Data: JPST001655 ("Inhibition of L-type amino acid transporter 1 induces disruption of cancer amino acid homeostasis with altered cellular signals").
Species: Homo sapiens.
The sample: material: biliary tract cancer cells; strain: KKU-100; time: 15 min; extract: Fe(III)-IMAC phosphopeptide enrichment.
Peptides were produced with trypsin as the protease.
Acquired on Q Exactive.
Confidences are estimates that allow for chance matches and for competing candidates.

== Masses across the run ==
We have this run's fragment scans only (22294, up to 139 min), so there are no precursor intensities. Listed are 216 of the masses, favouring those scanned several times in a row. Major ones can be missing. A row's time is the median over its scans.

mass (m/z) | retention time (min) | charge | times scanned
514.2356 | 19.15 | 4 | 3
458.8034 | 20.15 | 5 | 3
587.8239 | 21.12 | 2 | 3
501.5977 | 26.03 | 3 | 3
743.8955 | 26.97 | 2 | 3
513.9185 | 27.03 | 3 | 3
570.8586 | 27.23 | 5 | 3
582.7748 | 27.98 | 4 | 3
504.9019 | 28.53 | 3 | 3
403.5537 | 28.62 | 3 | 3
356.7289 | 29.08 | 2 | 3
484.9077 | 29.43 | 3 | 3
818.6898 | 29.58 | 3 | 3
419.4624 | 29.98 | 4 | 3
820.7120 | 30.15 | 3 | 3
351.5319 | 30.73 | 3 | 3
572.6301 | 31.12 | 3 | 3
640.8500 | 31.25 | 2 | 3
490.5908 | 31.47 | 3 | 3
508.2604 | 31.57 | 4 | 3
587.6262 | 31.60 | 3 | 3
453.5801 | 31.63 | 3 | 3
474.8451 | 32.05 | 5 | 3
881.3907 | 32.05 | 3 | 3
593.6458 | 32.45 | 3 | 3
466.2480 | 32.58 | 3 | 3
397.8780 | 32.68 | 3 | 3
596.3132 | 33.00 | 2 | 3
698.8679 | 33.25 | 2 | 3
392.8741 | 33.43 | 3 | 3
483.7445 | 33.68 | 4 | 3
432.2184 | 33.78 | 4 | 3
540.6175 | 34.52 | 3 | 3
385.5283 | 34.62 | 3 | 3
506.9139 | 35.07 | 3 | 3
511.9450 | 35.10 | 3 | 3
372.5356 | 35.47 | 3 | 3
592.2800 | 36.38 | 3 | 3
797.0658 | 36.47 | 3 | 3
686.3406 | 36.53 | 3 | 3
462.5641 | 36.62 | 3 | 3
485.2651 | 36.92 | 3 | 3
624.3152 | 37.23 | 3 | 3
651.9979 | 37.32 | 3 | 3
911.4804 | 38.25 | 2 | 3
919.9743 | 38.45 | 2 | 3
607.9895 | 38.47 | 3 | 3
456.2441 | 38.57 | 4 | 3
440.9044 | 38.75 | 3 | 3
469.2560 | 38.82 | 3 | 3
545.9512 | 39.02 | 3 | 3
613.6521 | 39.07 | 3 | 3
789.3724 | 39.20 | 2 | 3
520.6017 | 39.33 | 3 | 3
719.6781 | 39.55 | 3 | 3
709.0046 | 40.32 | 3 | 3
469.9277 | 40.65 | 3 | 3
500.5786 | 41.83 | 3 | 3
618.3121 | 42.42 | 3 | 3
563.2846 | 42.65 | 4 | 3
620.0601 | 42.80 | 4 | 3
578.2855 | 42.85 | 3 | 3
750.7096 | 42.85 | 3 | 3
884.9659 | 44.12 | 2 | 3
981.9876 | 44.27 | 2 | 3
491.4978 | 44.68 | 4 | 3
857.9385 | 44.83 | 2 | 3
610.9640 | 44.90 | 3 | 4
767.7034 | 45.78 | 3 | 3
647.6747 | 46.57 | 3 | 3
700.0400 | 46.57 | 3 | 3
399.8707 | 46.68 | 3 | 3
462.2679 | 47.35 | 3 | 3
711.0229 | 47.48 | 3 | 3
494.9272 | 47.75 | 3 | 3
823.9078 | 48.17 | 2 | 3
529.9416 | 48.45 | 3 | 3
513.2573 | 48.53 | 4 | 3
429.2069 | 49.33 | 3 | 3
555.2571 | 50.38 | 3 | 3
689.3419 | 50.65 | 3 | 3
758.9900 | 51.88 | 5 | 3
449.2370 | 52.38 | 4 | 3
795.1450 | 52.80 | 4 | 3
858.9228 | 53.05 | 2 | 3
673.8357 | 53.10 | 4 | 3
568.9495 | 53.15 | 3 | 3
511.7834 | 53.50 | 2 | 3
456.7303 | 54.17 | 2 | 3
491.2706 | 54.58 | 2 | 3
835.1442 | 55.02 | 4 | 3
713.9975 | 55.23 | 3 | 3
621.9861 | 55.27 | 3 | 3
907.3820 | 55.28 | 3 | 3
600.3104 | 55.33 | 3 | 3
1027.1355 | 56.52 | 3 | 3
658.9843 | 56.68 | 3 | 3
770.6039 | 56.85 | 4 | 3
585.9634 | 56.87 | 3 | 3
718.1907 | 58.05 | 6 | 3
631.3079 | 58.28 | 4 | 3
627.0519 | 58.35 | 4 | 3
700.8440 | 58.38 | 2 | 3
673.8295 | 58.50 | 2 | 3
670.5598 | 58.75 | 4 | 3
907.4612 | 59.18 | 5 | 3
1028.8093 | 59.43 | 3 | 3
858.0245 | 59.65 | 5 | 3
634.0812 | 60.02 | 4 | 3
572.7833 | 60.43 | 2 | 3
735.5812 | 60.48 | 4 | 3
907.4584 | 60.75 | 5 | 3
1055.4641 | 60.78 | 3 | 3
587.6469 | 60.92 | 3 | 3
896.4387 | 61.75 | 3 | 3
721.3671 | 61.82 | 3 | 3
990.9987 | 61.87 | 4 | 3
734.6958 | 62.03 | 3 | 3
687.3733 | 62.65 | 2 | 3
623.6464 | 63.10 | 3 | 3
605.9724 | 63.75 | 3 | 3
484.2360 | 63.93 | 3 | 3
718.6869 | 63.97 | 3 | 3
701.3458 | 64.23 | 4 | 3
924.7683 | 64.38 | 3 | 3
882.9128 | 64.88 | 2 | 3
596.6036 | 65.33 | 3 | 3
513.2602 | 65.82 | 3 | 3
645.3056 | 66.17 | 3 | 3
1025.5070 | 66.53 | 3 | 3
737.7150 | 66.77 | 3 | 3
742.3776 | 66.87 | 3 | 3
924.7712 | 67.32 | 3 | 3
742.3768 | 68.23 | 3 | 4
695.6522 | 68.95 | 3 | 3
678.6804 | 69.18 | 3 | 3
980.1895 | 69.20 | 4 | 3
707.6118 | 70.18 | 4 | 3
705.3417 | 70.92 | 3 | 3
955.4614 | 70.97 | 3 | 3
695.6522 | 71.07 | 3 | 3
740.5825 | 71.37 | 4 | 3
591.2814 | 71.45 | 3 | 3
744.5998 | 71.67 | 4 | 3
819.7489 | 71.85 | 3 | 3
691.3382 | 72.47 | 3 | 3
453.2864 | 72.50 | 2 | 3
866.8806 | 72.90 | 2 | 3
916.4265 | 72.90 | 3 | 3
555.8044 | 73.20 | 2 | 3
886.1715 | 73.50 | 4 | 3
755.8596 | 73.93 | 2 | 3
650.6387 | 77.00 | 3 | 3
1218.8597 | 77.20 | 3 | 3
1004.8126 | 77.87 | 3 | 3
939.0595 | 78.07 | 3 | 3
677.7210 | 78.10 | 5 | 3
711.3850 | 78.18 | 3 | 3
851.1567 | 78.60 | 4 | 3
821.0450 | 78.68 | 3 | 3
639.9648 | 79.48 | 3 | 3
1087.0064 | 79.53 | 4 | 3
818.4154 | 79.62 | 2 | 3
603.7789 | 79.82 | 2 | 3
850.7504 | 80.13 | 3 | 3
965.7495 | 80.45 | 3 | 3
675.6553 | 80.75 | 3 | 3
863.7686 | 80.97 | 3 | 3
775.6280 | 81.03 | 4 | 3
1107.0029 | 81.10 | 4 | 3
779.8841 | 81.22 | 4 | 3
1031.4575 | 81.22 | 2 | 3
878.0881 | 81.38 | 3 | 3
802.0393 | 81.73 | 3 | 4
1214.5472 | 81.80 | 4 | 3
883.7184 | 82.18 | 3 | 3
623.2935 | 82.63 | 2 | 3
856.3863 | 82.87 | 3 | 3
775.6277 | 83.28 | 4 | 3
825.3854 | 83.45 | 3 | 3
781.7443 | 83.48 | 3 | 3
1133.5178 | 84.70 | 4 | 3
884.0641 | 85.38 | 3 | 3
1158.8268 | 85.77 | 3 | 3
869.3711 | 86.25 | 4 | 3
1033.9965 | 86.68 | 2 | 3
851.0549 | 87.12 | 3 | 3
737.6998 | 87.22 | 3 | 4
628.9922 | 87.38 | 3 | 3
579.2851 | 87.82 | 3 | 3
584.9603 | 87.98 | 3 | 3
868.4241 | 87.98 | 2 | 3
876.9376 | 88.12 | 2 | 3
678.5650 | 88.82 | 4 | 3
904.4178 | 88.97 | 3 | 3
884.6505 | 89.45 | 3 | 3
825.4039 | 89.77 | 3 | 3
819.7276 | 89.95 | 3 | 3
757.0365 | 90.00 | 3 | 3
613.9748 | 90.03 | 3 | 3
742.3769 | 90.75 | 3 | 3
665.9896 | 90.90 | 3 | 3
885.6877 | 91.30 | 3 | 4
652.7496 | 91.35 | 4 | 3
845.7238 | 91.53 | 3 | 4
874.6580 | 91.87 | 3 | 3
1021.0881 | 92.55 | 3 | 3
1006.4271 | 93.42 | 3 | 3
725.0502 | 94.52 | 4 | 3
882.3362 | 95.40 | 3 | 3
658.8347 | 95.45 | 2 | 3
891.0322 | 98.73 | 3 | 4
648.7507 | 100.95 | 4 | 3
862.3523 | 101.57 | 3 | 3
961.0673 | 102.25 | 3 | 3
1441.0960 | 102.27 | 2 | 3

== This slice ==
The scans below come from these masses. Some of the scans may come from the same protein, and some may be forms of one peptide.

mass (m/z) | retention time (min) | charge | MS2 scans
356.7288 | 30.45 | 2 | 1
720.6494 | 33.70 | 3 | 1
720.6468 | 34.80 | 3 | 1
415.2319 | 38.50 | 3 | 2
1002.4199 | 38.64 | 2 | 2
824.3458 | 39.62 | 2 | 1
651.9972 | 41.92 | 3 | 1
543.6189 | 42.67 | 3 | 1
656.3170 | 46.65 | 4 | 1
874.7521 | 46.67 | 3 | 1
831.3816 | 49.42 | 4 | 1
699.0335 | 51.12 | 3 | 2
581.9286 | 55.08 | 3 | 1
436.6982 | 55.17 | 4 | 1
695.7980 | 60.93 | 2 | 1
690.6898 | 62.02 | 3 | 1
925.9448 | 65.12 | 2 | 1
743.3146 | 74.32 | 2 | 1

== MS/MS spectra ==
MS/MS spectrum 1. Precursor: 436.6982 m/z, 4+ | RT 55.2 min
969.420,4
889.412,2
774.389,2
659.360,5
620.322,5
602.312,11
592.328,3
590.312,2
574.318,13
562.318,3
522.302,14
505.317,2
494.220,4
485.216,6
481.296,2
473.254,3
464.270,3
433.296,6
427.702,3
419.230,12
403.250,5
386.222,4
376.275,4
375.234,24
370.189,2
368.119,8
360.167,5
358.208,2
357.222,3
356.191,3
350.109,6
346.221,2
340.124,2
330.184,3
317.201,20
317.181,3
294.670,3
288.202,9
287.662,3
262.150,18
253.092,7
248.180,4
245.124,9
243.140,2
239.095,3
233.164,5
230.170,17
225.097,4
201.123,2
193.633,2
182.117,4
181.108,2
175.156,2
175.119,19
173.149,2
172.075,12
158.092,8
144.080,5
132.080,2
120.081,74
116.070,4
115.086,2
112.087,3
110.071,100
ID: (tmt)-SS(ph)SFHDDHFLSR
Probability: 50%
Runners-up: (tmt)-SSS(ph)FHDDHFLSR [40%]; (tmt)-S(ph)SSFHDDHFLSR [5%]
The peaks do not settle the modification site.
Annotated peaks (best match):
110.071: immonium H
120.081: immonium F
375.234: y3
317.201: b1
175.119: y1
262.150: y2
230.170: tag ion
522.302: y4
245.124: y2-NH3
368.119: internal-HDD
158.092: y1-NH3
253.092: internal-HD
620.322: b4-H3PO4
659.360: y5
225.097: internal-HD-CO
494.220: b7-H3PO4^2
386.222: b2-H3PO4
473.254: b3-H3PO4
112.087: immonium R-NH3
357.222: y3-H2O
330.184: y5^2
358.208: y3-NH3
201.123: internal-LS
889.412: y7
774.389: y6

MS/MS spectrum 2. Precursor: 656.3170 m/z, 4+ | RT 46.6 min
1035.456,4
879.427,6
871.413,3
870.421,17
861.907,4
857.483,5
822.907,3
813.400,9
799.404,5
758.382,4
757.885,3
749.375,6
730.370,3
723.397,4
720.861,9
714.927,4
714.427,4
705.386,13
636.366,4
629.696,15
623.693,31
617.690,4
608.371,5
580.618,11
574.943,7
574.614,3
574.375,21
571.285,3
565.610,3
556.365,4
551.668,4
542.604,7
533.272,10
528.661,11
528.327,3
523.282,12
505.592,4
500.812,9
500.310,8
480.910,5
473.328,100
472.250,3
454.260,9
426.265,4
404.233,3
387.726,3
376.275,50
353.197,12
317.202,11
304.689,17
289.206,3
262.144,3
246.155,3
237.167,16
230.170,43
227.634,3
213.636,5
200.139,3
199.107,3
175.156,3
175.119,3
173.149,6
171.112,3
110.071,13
ID: (tmt)-SHS(ph)LSPTHREDGQNIT(ph)PK(tmt)
Probability: 40%
Runners-up: (tmt)-SHS(ph)LSPT(ph)HREDGQNITPK(tmt) [35%]; (tmt)-SHSLS(ph)PTHREDGQNIT(ph)PK(tmt) [5%]; (tmt)-SHS(ph)LS(ph)PTHREDGQNITPK(tmt) [5%]
The peaks do not settle the modification site.
Annotated peaks (best match):
473.328: y2
376.275: y1
230.170: tag ion
237.167: y2^2
110.071: immonium H
523.282: b3-H3PO4
317.202: b1
454.260: b2
879.427: b14-H3PO4^2
723.397: b5-H3PO4
636.366: b4-H3PO4
426.265: a2
758.382: b12-H3PO4^2
556.365: y3-H3PO4
171.112: internal-PT-CO
199.107: internal-PT
227.634: b2^2
262.144: b3-H3PO4^2
289.206: a1

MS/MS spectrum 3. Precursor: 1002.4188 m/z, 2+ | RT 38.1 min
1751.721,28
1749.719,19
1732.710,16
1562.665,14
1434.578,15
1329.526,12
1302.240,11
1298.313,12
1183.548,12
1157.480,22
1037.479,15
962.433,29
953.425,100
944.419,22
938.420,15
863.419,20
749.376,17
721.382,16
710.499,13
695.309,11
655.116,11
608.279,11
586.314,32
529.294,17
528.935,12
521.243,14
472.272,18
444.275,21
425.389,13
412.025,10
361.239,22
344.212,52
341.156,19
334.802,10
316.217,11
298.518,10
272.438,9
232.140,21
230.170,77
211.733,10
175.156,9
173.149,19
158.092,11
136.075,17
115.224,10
ID: (tmt)-NQGGYGGSSSSSSYGS(ph)GR
Probability: 90%
Runners-up: (tmt)-NQGGYGGSSSSSS(ph)YGSGR [5%]
The peaks do not settle the modification site.
Annotated peaks (best match):
953.425: prec-H3PO4^2
230.170: tag ion
344.212: b1
586.314: b4
1157.480: y13-H3PO4
444.275: a2
232.140: y2
863.419: b7
472.272: b2
529.294: b3
749.376: b5
136.075: immonium Y
721.382: a5
1434.578: y16-H3PO4
1037.479: b9
521.243: y5-H3PO4
695.309: y7-H3PO4
316.217: a1
608.279: y6-H3PO4
158.092: y1-NH3

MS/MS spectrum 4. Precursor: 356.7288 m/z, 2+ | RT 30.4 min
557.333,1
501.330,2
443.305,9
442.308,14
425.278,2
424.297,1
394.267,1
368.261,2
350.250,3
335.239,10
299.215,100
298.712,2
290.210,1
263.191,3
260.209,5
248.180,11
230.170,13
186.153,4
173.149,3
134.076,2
ID: no confident match

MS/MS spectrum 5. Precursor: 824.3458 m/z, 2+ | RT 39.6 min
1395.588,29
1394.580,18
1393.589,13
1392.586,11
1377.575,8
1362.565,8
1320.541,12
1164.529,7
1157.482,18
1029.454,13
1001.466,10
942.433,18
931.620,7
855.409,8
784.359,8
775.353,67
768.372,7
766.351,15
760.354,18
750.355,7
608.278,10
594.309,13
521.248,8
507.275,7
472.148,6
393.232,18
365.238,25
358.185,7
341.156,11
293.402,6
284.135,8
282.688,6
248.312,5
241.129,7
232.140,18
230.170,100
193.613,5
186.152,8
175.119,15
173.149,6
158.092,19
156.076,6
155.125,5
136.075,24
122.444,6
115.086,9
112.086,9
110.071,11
Compared with scan 3, this peptide measures about 356.15 Da lighter. The peaks in common include that scan's y2. Shifted by that mass: scan 3's b5 to 393.232 (b1 here), b7 to 507.275 (b3 here).
ID: (tmt)-YGGSSSSSSYGS(ph)GR
Probability: 99%
Runners-up: none
Annotated peaks:
230.170: tag ion
775.353: prec-H3PO4^2
365.238: a1
136.075: immonium Y
158.092: y1-NH3
232.140: y2
942.433: b8
1157.482: y13-H3PO4
393.232: b1
175.119: y1
594.309: b4
608.278: y6-H3PO4
112.086: immonium R-NH3
855.409: b7
521.248: y5-H3PO4
750.355: b6-H2O
768.372: b6
507.275: b3
358.185: y4-H3PO4

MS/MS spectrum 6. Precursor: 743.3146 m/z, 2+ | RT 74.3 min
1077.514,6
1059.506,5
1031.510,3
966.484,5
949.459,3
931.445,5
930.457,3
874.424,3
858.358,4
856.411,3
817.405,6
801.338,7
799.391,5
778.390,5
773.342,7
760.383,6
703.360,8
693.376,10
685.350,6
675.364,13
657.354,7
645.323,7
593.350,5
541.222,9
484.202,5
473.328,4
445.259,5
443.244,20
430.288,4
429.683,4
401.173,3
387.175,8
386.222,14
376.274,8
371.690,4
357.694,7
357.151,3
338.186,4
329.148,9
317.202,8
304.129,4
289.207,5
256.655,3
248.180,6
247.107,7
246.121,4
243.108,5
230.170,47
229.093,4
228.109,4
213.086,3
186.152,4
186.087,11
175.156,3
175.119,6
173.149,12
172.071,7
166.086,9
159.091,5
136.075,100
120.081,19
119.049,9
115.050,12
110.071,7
ID: (tmt)-SS(ph)GPYGGGGQYF
Probability: 95%
Runners-up: none
Annotated peaks:
136.075: immonium Y
230.170: tag ion
443.244: b3-H3PO4
120.081: immonium F
386.222: b2-H3PO4
115.050: internal-GG
186.087: internal-GQ
329.148: y2
541.222: b3
166.086: y1
317.202: b1
703.360: b5-H3PO4
773.342: a5
172.071: internal-GGG
801.338: b5
760.383: b6-H3PO4
817.405: b7-H3PO4
484.202: b2
1059.506: b10-H3PO4
243.108: internal-GGQ
289.207: a1
931.445: b9-H3PO4
858.358: b6
229.093: internal-GGGG
874.424: b8-H3PO4

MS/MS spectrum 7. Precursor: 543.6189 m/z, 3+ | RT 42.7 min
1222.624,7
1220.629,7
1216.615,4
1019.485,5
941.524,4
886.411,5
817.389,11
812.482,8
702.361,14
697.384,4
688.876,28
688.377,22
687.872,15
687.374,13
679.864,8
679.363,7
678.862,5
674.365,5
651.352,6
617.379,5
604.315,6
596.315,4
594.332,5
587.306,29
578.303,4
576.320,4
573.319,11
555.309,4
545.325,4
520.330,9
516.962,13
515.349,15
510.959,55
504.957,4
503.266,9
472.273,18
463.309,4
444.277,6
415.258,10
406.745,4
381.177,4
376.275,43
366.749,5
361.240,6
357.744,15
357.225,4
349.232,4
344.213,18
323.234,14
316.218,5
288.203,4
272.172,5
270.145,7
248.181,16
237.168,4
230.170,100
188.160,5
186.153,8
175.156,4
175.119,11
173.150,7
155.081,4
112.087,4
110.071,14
ID: (tmt)-NQTEDS(ph)LRK(tmt)
Probability: 99%
Runners-up: none
Annotated peaks:
230.170: tag ion
510.959: prec-H3PO4^3
376.275: y1
344.213: b1
472.273: b2
515.349: y2-NH3
357.744: y4-H3PO4^2
323.234: y3^2
702.361: b4
817.389: b5
573.319: b3
415.258: y5-H3PO4^2
444.277: a2
674.365: a4
316.218: a1
594.332: y8-H3PO4^2
886.411: b6-H3PO4
112.087: immonium R-NH3
555.309: b3-H2O
578.303: b8-H3PO4^2
545.325: a3

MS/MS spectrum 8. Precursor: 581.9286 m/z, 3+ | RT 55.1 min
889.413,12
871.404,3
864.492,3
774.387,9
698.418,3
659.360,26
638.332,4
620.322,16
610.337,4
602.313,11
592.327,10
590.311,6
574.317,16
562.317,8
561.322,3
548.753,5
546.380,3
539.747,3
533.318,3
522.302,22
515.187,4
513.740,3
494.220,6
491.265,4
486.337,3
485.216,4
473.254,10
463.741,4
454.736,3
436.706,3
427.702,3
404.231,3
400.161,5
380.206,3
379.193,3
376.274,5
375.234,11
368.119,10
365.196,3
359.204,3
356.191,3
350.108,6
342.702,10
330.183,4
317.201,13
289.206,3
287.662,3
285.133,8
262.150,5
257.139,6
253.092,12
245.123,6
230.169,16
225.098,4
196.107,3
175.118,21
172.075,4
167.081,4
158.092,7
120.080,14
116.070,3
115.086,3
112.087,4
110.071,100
ID: (tmt)-SSS(ph)FHDDHFLSR
Probability: 95%
Runners-up: none
Annotated peaks:
110.071: immonium H
659.360: y5
522.302: y4
175.118: y1
620.322: b4-H3PO4
230.169: tag ion
120.080: immonium F
317.201: b1
889.413: y7
253.092: internal-HD
375.234: y3
473.254: b3-H3PO4
368.119: internal-HDD
774.387: y6
285.133: internal-FH
158.092: y1-NH3
494.220: b7-H3PO4^2
257.139: internal-FH-CO
245.123: y2-NH3
262.150: y2
400.161: internal-FHD
515.187: internal-FHDD
225.098: internal-HD-CO
330.183: y5^2
112.087: immonium R-NH3
289.206: a1
436.706: b6-H3PO4^2
871.404: y7-H2O
404.231: b2
379.193: b5-H3PO4^2
513.740: y8^2

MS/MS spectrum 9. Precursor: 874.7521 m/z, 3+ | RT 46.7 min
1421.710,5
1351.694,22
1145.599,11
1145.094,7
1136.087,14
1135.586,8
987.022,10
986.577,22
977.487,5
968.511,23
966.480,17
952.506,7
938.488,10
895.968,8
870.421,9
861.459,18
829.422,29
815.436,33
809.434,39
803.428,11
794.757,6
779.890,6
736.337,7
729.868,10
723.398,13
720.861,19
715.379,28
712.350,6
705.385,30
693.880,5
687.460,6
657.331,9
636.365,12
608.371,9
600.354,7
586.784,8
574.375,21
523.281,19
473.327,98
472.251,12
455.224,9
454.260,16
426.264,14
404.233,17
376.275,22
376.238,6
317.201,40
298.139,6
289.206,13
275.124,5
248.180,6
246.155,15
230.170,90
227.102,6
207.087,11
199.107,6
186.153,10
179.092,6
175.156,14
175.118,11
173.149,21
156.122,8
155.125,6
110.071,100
ID: (tmt)-SHS(ph)LS(ph)PTHREDGQNITPK(tmt)
Probability: 75%
Runners-up: (tmt)-SHS(ph)LSPT(ph)HREDGQNITPK(tmt) [20%]
The peaks do not settle the modification site.
Annotated peaks (best match):
110.071: immonium H
473.327: y2
230.170: tag ion
317.201: b1
376.275: y1
986.577: y7
574.375: y3
523.281: b3-H3PO4
861.459: y13^2
454.260: b2
426.264: a2
289.206: a1
636.365: b4-H3PO4
895.968: y14-H3PO4^2
736.337: internal-PTHRED
952.506: y15-H3PO4^2
687.460: y4
693.880: y10^2

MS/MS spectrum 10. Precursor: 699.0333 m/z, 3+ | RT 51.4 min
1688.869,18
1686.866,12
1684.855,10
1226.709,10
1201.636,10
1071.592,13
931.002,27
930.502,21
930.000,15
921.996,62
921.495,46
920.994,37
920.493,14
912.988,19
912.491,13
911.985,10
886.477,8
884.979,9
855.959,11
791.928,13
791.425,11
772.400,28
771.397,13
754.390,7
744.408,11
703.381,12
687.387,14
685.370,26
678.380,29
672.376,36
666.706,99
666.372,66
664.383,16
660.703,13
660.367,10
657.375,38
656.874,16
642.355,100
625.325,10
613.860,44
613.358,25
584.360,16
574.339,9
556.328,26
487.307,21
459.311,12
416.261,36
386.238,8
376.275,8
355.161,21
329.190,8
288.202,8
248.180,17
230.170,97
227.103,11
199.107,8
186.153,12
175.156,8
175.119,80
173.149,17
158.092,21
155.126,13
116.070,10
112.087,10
ID: (ac)-SK(tmt)SES(ph)PK(tmt)EPEQLR
Probability: 90%
Runners-up: (ac)-SK(tmt)S(ph)ESPK(tmt)EPEQLR [5%]
The peaks do not settle the modification site.
Annotated peaks (best match):
642.355: y5
666.706: prec-H3PO4^3 isotope
230.170: tag ion
175.119: y1
666.372: prec-H3PO4^3
613.860: b7-H3PO4^2
416.261: y3
678.380: b8-H3PO4^2
772.400: b5-H3PO4
556.328: b3-H2O
685.370: b4-H2O
613.358: y8^2
158.092: y1-NH3
355.161: internal-PEQ
487.307: b2
584.360: internal-PK(tmt)E
791.928: b10-H3PO4^2 isotope
771.397: y6
459.311: a2
703.381: b4
791.425: b10-H3PO4^2
227.103: internal-EP
112.087: immonium R-NH3
625.325: y5-NH3
1226.709: b7-H3PO4
574.339: b3
288.202: y2
199.107: internal-EP-CO

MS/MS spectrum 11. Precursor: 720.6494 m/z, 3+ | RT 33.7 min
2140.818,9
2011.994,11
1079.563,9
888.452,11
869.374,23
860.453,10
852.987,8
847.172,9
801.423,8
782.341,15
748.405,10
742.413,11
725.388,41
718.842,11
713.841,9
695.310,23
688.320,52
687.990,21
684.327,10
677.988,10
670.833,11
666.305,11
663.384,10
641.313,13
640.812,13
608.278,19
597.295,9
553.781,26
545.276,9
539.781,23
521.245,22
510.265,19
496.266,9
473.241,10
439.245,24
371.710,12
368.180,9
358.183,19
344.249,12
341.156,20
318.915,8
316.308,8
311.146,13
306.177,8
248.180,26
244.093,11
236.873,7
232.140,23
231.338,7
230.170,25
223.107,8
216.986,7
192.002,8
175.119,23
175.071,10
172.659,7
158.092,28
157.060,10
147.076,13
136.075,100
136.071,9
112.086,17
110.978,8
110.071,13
ID: (tmt)-RNQGGYGGSSSSSSYGS(ph)GR
Probability: 99%
Runners-up: none
Annotated peaks:
136.075: immonium Y
688.320: prec-H3PO4^3 isotope
725.388: b5-NH3
158.092: y1-NH3
553.781: b9^2
230.170: tag ion
869.374: y9-H3PO4
232.140: y2
175.119: y1
695.310: y7-H3PO4
521.245: y5-H3PO4
687.990: prec-H3PO4^3
608.278: y6-H3PO4
510.265: b8^2
358.183: y4-H3PO4
112.086: immonium R-NH3
782.341: y8-H3PO4
641.313: b11^2 isotope
147.076: internal-SS-CO
640.812: b11^2
371.710: b5^2
742.413: b5
718.842: b13-H2O^2
888.452: b6-NH3
684.327: b12^2
157.060: internal-SS-H2O
175.071: internal-SS
473.241: b7-NH3^2
597.295: b10^2
306.177: b3-NH3^2

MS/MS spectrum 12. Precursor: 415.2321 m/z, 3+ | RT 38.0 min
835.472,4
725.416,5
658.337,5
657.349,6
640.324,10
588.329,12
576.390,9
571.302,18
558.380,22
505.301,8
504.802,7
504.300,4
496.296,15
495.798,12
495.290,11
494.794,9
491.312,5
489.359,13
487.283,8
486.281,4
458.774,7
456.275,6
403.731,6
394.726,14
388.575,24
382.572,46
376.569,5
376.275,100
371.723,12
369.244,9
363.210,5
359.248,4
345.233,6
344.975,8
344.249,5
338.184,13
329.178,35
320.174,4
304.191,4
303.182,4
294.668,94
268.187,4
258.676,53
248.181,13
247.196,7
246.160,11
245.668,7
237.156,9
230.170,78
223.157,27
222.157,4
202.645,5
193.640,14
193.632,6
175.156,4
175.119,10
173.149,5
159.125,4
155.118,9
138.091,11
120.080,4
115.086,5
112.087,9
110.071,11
ID: unidentified

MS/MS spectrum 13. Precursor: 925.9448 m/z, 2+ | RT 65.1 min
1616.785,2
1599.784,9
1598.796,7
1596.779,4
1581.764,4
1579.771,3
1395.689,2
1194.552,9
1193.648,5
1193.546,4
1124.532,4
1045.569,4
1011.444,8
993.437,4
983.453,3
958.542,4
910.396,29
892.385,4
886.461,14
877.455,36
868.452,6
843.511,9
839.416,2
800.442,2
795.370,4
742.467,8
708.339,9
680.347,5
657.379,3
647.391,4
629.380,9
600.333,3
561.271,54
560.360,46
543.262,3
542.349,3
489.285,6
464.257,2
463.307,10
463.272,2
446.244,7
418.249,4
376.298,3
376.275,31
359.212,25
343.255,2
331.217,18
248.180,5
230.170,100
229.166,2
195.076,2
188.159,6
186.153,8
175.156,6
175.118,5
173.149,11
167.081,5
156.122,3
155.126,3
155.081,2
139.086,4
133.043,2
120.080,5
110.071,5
ID: (tmt)-ESDFSDTLS(ph)PSK(tmt)
Probability: 99%
Runners-up: none
Annotated peaks:
230.170: tag ion
561.271: b3
560.360: y3
376.275: y1
910.396: b6
359.212: b1
331.217: a1
463.307: y2
629.380: y4-H3PO4
708.339: b4
843.511: y6-H3PO4
1011.444: b7
742.467: y5-H3PO4
446.244: b2
120.080: immonium F
680.347: a4
795.370: b5
993.437: b7-H2O
892.385: b6-H2O
1193.546: b9-H3PO4
1124.532: b8
1045.569: y8-H3PO4
418.249: a2
958.542: y7-H3PO4
543.262: b3-H2O
983.453: a7
542.349: y3-H2O

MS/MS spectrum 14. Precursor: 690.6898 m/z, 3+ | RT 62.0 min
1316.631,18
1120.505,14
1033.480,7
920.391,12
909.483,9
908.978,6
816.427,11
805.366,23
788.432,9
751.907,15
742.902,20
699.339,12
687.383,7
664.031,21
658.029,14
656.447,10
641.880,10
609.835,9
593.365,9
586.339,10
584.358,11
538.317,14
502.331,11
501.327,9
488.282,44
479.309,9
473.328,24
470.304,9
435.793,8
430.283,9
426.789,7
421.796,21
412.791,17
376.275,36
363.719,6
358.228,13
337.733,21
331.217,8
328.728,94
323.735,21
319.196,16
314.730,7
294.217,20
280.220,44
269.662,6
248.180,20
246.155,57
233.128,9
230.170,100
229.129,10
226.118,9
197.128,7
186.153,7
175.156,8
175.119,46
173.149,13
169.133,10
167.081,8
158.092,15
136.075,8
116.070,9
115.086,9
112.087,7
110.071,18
ID: (tmt)-K(tmt)S(ph)PVSLDDSDIEAR
Probability: 99%
Runners-up: none
Annotated peaks:
230.170: tag ion
328.728: b2-H3PO4^2
246.155: y2
175.119: y1
488.282: y4
805.366: y7
742.902: b10-H3PO4^2
294.217: b1^2
1316.631: y12
158.092: y1-NH3
1120.505: y10
658.029: prec-H3PO4^3
920.391: y8
584.358: b7-H3PO4^2
169.133: internal-PV-CO
229.129: y2-NH3
656.447: b2-H3PO4
470.304: b5-H3PO4^2
1033.480: y9
197.128: internal-PV
112.087: immonium R-NH3
426.789: b4-H3PO4^2

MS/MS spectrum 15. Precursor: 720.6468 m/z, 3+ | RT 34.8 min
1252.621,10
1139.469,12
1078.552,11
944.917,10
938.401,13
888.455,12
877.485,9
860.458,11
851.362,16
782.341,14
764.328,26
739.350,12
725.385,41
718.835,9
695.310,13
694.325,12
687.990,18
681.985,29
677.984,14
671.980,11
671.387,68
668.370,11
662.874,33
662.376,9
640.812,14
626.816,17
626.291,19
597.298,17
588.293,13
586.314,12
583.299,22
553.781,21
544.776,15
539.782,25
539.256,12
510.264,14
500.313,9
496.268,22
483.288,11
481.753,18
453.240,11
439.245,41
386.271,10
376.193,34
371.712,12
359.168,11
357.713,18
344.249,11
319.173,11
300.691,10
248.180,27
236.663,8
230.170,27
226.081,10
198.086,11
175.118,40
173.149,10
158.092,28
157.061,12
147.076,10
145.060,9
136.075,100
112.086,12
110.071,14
Same precursor as scan 11. A modification may sit on another residue here, which would move the fragments between the two sites. Shared peaks include scan 11's b5^2, b8^2, b9^2, b10^2, b11^2 and y1.
ID: (tmt)-RNQGGYGGSSSSS(ph)SYGSGR
Probability: 90%
Runners-up: (tmt)-RNQGGYGGSSSS(ph)SSYGSGR [5%]
The peaks do not settle the modification site.
Annotated peaks (best match):
136.075: immonium Y
725.385: b5-NH3
175.118: y1
376.193: y4
158.092: y1-NH3
230.170: tag ion
553.781: b9^2
626.291: y6
687.990: prec-H3PO4^3
481.753: b7^2
597.298: b10^2
544.776: b9-H2O^2
640.812: b11^2
510.264: b8^2
782.341: y8-H3PO4
695.310: y7-H3PO4
588.293: b10-H2O^2
112.086: immonium R-NH3
888.455: b6-NH3
539.256: y5
371.712: b5^2
453.240: b6^2
668.370: b4-NH3
483.288: b2-NH3
319.173: y3
359.168: y4-NH3
386.271: b1
145.060: internal-GS
718.835: b13-H3PO4^2
500.313: b2

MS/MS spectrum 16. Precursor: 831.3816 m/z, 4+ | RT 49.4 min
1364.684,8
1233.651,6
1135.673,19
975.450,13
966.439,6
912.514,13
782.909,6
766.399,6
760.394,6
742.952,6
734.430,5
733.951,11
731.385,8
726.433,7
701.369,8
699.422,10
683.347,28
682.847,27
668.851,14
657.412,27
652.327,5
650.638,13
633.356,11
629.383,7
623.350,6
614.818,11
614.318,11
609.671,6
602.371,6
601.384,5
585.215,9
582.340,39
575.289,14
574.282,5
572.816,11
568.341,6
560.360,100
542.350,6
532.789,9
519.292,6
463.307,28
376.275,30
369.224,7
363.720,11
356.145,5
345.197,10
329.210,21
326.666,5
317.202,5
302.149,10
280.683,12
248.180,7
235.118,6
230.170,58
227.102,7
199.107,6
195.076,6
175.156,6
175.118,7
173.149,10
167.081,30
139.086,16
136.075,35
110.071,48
ID: (tmt)-TEDRHPVYHPEEGGDEGGSGYS(ph)PPSK(tmt)
Probability: 90%
Runners-up: none
Annotated peaks:
560.360: y3
230.170: tag ion
110.071: immonium H
136.075: immonium Y
376.275: y1
463.307: y2
683.347: b9^2 isotope
682.847: b9^2
657.412: y4
329.210: y4^2
575.289: b3
280.683: y3^2
614.818: b8^2 isotope
363.720: y5-H3PO4^2
614.318: b8^2
585.215: internal-PEEGGD
532.789: b7^2
731.385: b4
1364.684: b9
726.433: y5-H3PO4
227.102: internal-PE
235.118: internal-HP
199.107: internal-PE-CO
542.350: y3-H2O
966.439: b15-NH3^2
356.145: internal-PEE

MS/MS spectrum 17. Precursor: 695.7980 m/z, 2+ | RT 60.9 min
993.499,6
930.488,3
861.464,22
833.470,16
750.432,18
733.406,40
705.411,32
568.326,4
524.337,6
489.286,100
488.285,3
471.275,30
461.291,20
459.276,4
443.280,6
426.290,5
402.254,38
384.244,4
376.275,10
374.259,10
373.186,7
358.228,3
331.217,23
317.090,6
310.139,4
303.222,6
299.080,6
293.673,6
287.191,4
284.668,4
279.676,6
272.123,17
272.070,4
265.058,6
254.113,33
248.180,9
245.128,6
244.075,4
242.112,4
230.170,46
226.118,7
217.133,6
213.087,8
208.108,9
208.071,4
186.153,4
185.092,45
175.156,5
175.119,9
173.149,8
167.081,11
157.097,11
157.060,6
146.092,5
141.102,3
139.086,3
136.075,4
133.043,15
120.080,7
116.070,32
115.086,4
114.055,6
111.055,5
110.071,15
ID: (tmt)-TASPFQC(cam)SS(ph)P
Probability: 95%
Runners-up: none
Annotated peaks:
489.286: b3
230.170: tag ion
185.092: y2-H3PO4
733.406: b5
402.254: b2
116.070: y1
705.411: a5
471.275: b3-H2O
331.217: b1
861.464: b6
461.291: a3
272.123: y3-H3PO4
833.470: a6
133.043: immonium C(cam)
374.259: a2
373.186: internal-PFQ
120.080: immonium F
217.133: internal-PF-CO
303.222: a1
245.128: internal-PF
265.058: y2-H2O
568.326: b4-H2O
384.244: b2-H2O

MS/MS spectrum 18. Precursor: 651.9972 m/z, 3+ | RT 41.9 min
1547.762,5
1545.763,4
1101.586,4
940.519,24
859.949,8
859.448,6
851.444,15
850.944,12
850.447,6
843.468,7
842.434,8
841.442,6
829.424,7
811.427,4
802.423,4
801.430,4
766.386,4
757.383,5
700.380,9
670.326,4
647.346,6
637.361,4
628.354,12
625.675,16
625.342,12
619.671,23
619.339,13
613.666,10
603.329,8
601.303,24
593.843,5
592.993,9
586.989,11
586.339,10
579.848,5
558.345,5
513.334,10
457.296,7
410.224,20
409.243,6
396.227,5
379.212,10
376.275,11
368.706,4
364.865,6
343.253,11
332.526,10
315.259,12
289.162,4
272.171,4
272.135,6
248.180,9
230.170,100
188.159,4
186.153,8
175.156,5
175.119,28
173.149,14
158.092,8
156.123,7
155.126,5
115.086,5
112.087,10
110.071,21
ID: (tmt)-INENEK(tmt)S(ph)PSQNR
Probability: 99%
Runners-up: none
Annotated peaks:
230.170: tag ion
175.119: y1
601.303: y5
619.671: prec-H3PO4^3 isotope
619.339: prec-H3PO4^3
628.354: b7-H3PO4^2
315.259: a1
343.253: b1
112.087: immonium R-NH3
586.339: b3
700.380: b4
158.092: y1-NH3
457.296: b2
829.424: b5
272.135: y2-NH3
841.442: b11-H3PO4^2
593.843: b6^2
558.345: a3
757.383: y11-H3PO4^2
670.326: y6-H3PO4
801.430: a5
289.162: y2

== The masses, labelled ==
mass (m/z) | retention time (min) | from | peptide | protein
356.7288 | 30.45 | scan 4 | unknown | -
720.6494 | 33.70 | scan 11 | (tmt)-RNQGGYGGSSSSSSYGS(ph)GR | HNRNPA1 (or a close relative)
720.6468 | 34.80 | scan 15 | (tmt)-RNQGGYGGSSSSS(ph)SYGSGR (site uncertain) | HNRNPA1 (or a close relative)
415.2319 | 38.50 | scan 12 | unknown | -
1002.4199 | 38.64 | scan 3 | (tmt)-NQGGYGGSSSSSSYGS(ph)GR (site uncertain) | HNRNPA1 (or a close relative)
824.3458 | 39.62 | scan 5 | (tmt)-YGGSSSSSSYGS(ph)GR | HNRNPA1 (or a close relative)
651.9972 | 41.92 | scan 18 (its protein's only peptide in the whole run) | (tmt)-INENEK(tmt)S(ph)PSQNR | FZR1 (rests on one peptide)
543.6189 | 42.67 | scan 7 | (tmt)-NQTEDS(ph)LRK(tmt) | SLMAP
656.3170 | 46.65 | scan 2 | (tmt)-SHS(ph)LSPTHREDGQNIT(ph)PK(tmt) (site uncertain) | CEP112
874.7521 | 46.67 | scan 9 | (tmt)-SHS(ph)LS(ph)PTHREDGQNITPK(tmt) (site uncertain) | CEP112
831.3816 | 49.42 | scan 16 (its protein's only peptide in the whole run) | (tmt)-TEDRHPVYHPEEGGDEGGSGYS(ph)PPSK(tmt) | CEP152 (rests on one peptide)
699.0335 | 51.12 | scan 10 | (ac)-SK(tmt)SES(ph)PK(tmt)EPEQLR (site uncertain) | HNRNPA1 (or a close relative)
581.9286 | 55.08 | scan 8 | (tmt)-SSS(ph)FHDDHFLSR | CEP112
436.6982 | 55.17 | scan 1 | (tmt)-SS(ph)SFHDDHFLSR (site uncertain) | CEP112
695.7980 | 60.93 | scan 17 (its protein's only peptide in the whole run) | (tmt)-TASPFQC(cam)SS(ph)P | BORA (rests on one peptide)
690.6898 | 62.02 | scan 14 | (tmt)-K(tmt)S(ph)PVSLDDSDIEAR | CEP112
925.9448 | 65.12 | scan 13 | (tmt)-ESDFSDTLS(ph)PSK(tmt) | SLMAP
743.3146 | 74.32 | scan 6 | (tmt)-SS(ph)GPYGGGGQYF | HNRNPA1 (or a close relative)

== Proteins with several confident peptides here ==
- Scans 1, 2, 8, 9 and 14: 3 peptides of Centrosomal protein of 112 kDa (CEP112, Q8N8E3). These scans cover residues 169-186, 194-207 and 240-251 of its 955 residues.
- Scans 3, 5, 6, 10, 11 and 15: 5 peptides of Heterogeneous nuclear ribonucleoprotein A1 (HNRNPA1, P09651). These scans cover residues 2-14, 337-348 and 352-370 of its 372 residues. Each could also come from a close relative.
- Scans 7 and 13: 2 peptides of Sarcolemmal membrane-associated protein (SLMAP, Q14BN4). These scans cover residues 230-238 and 444-455 of its 828 residues.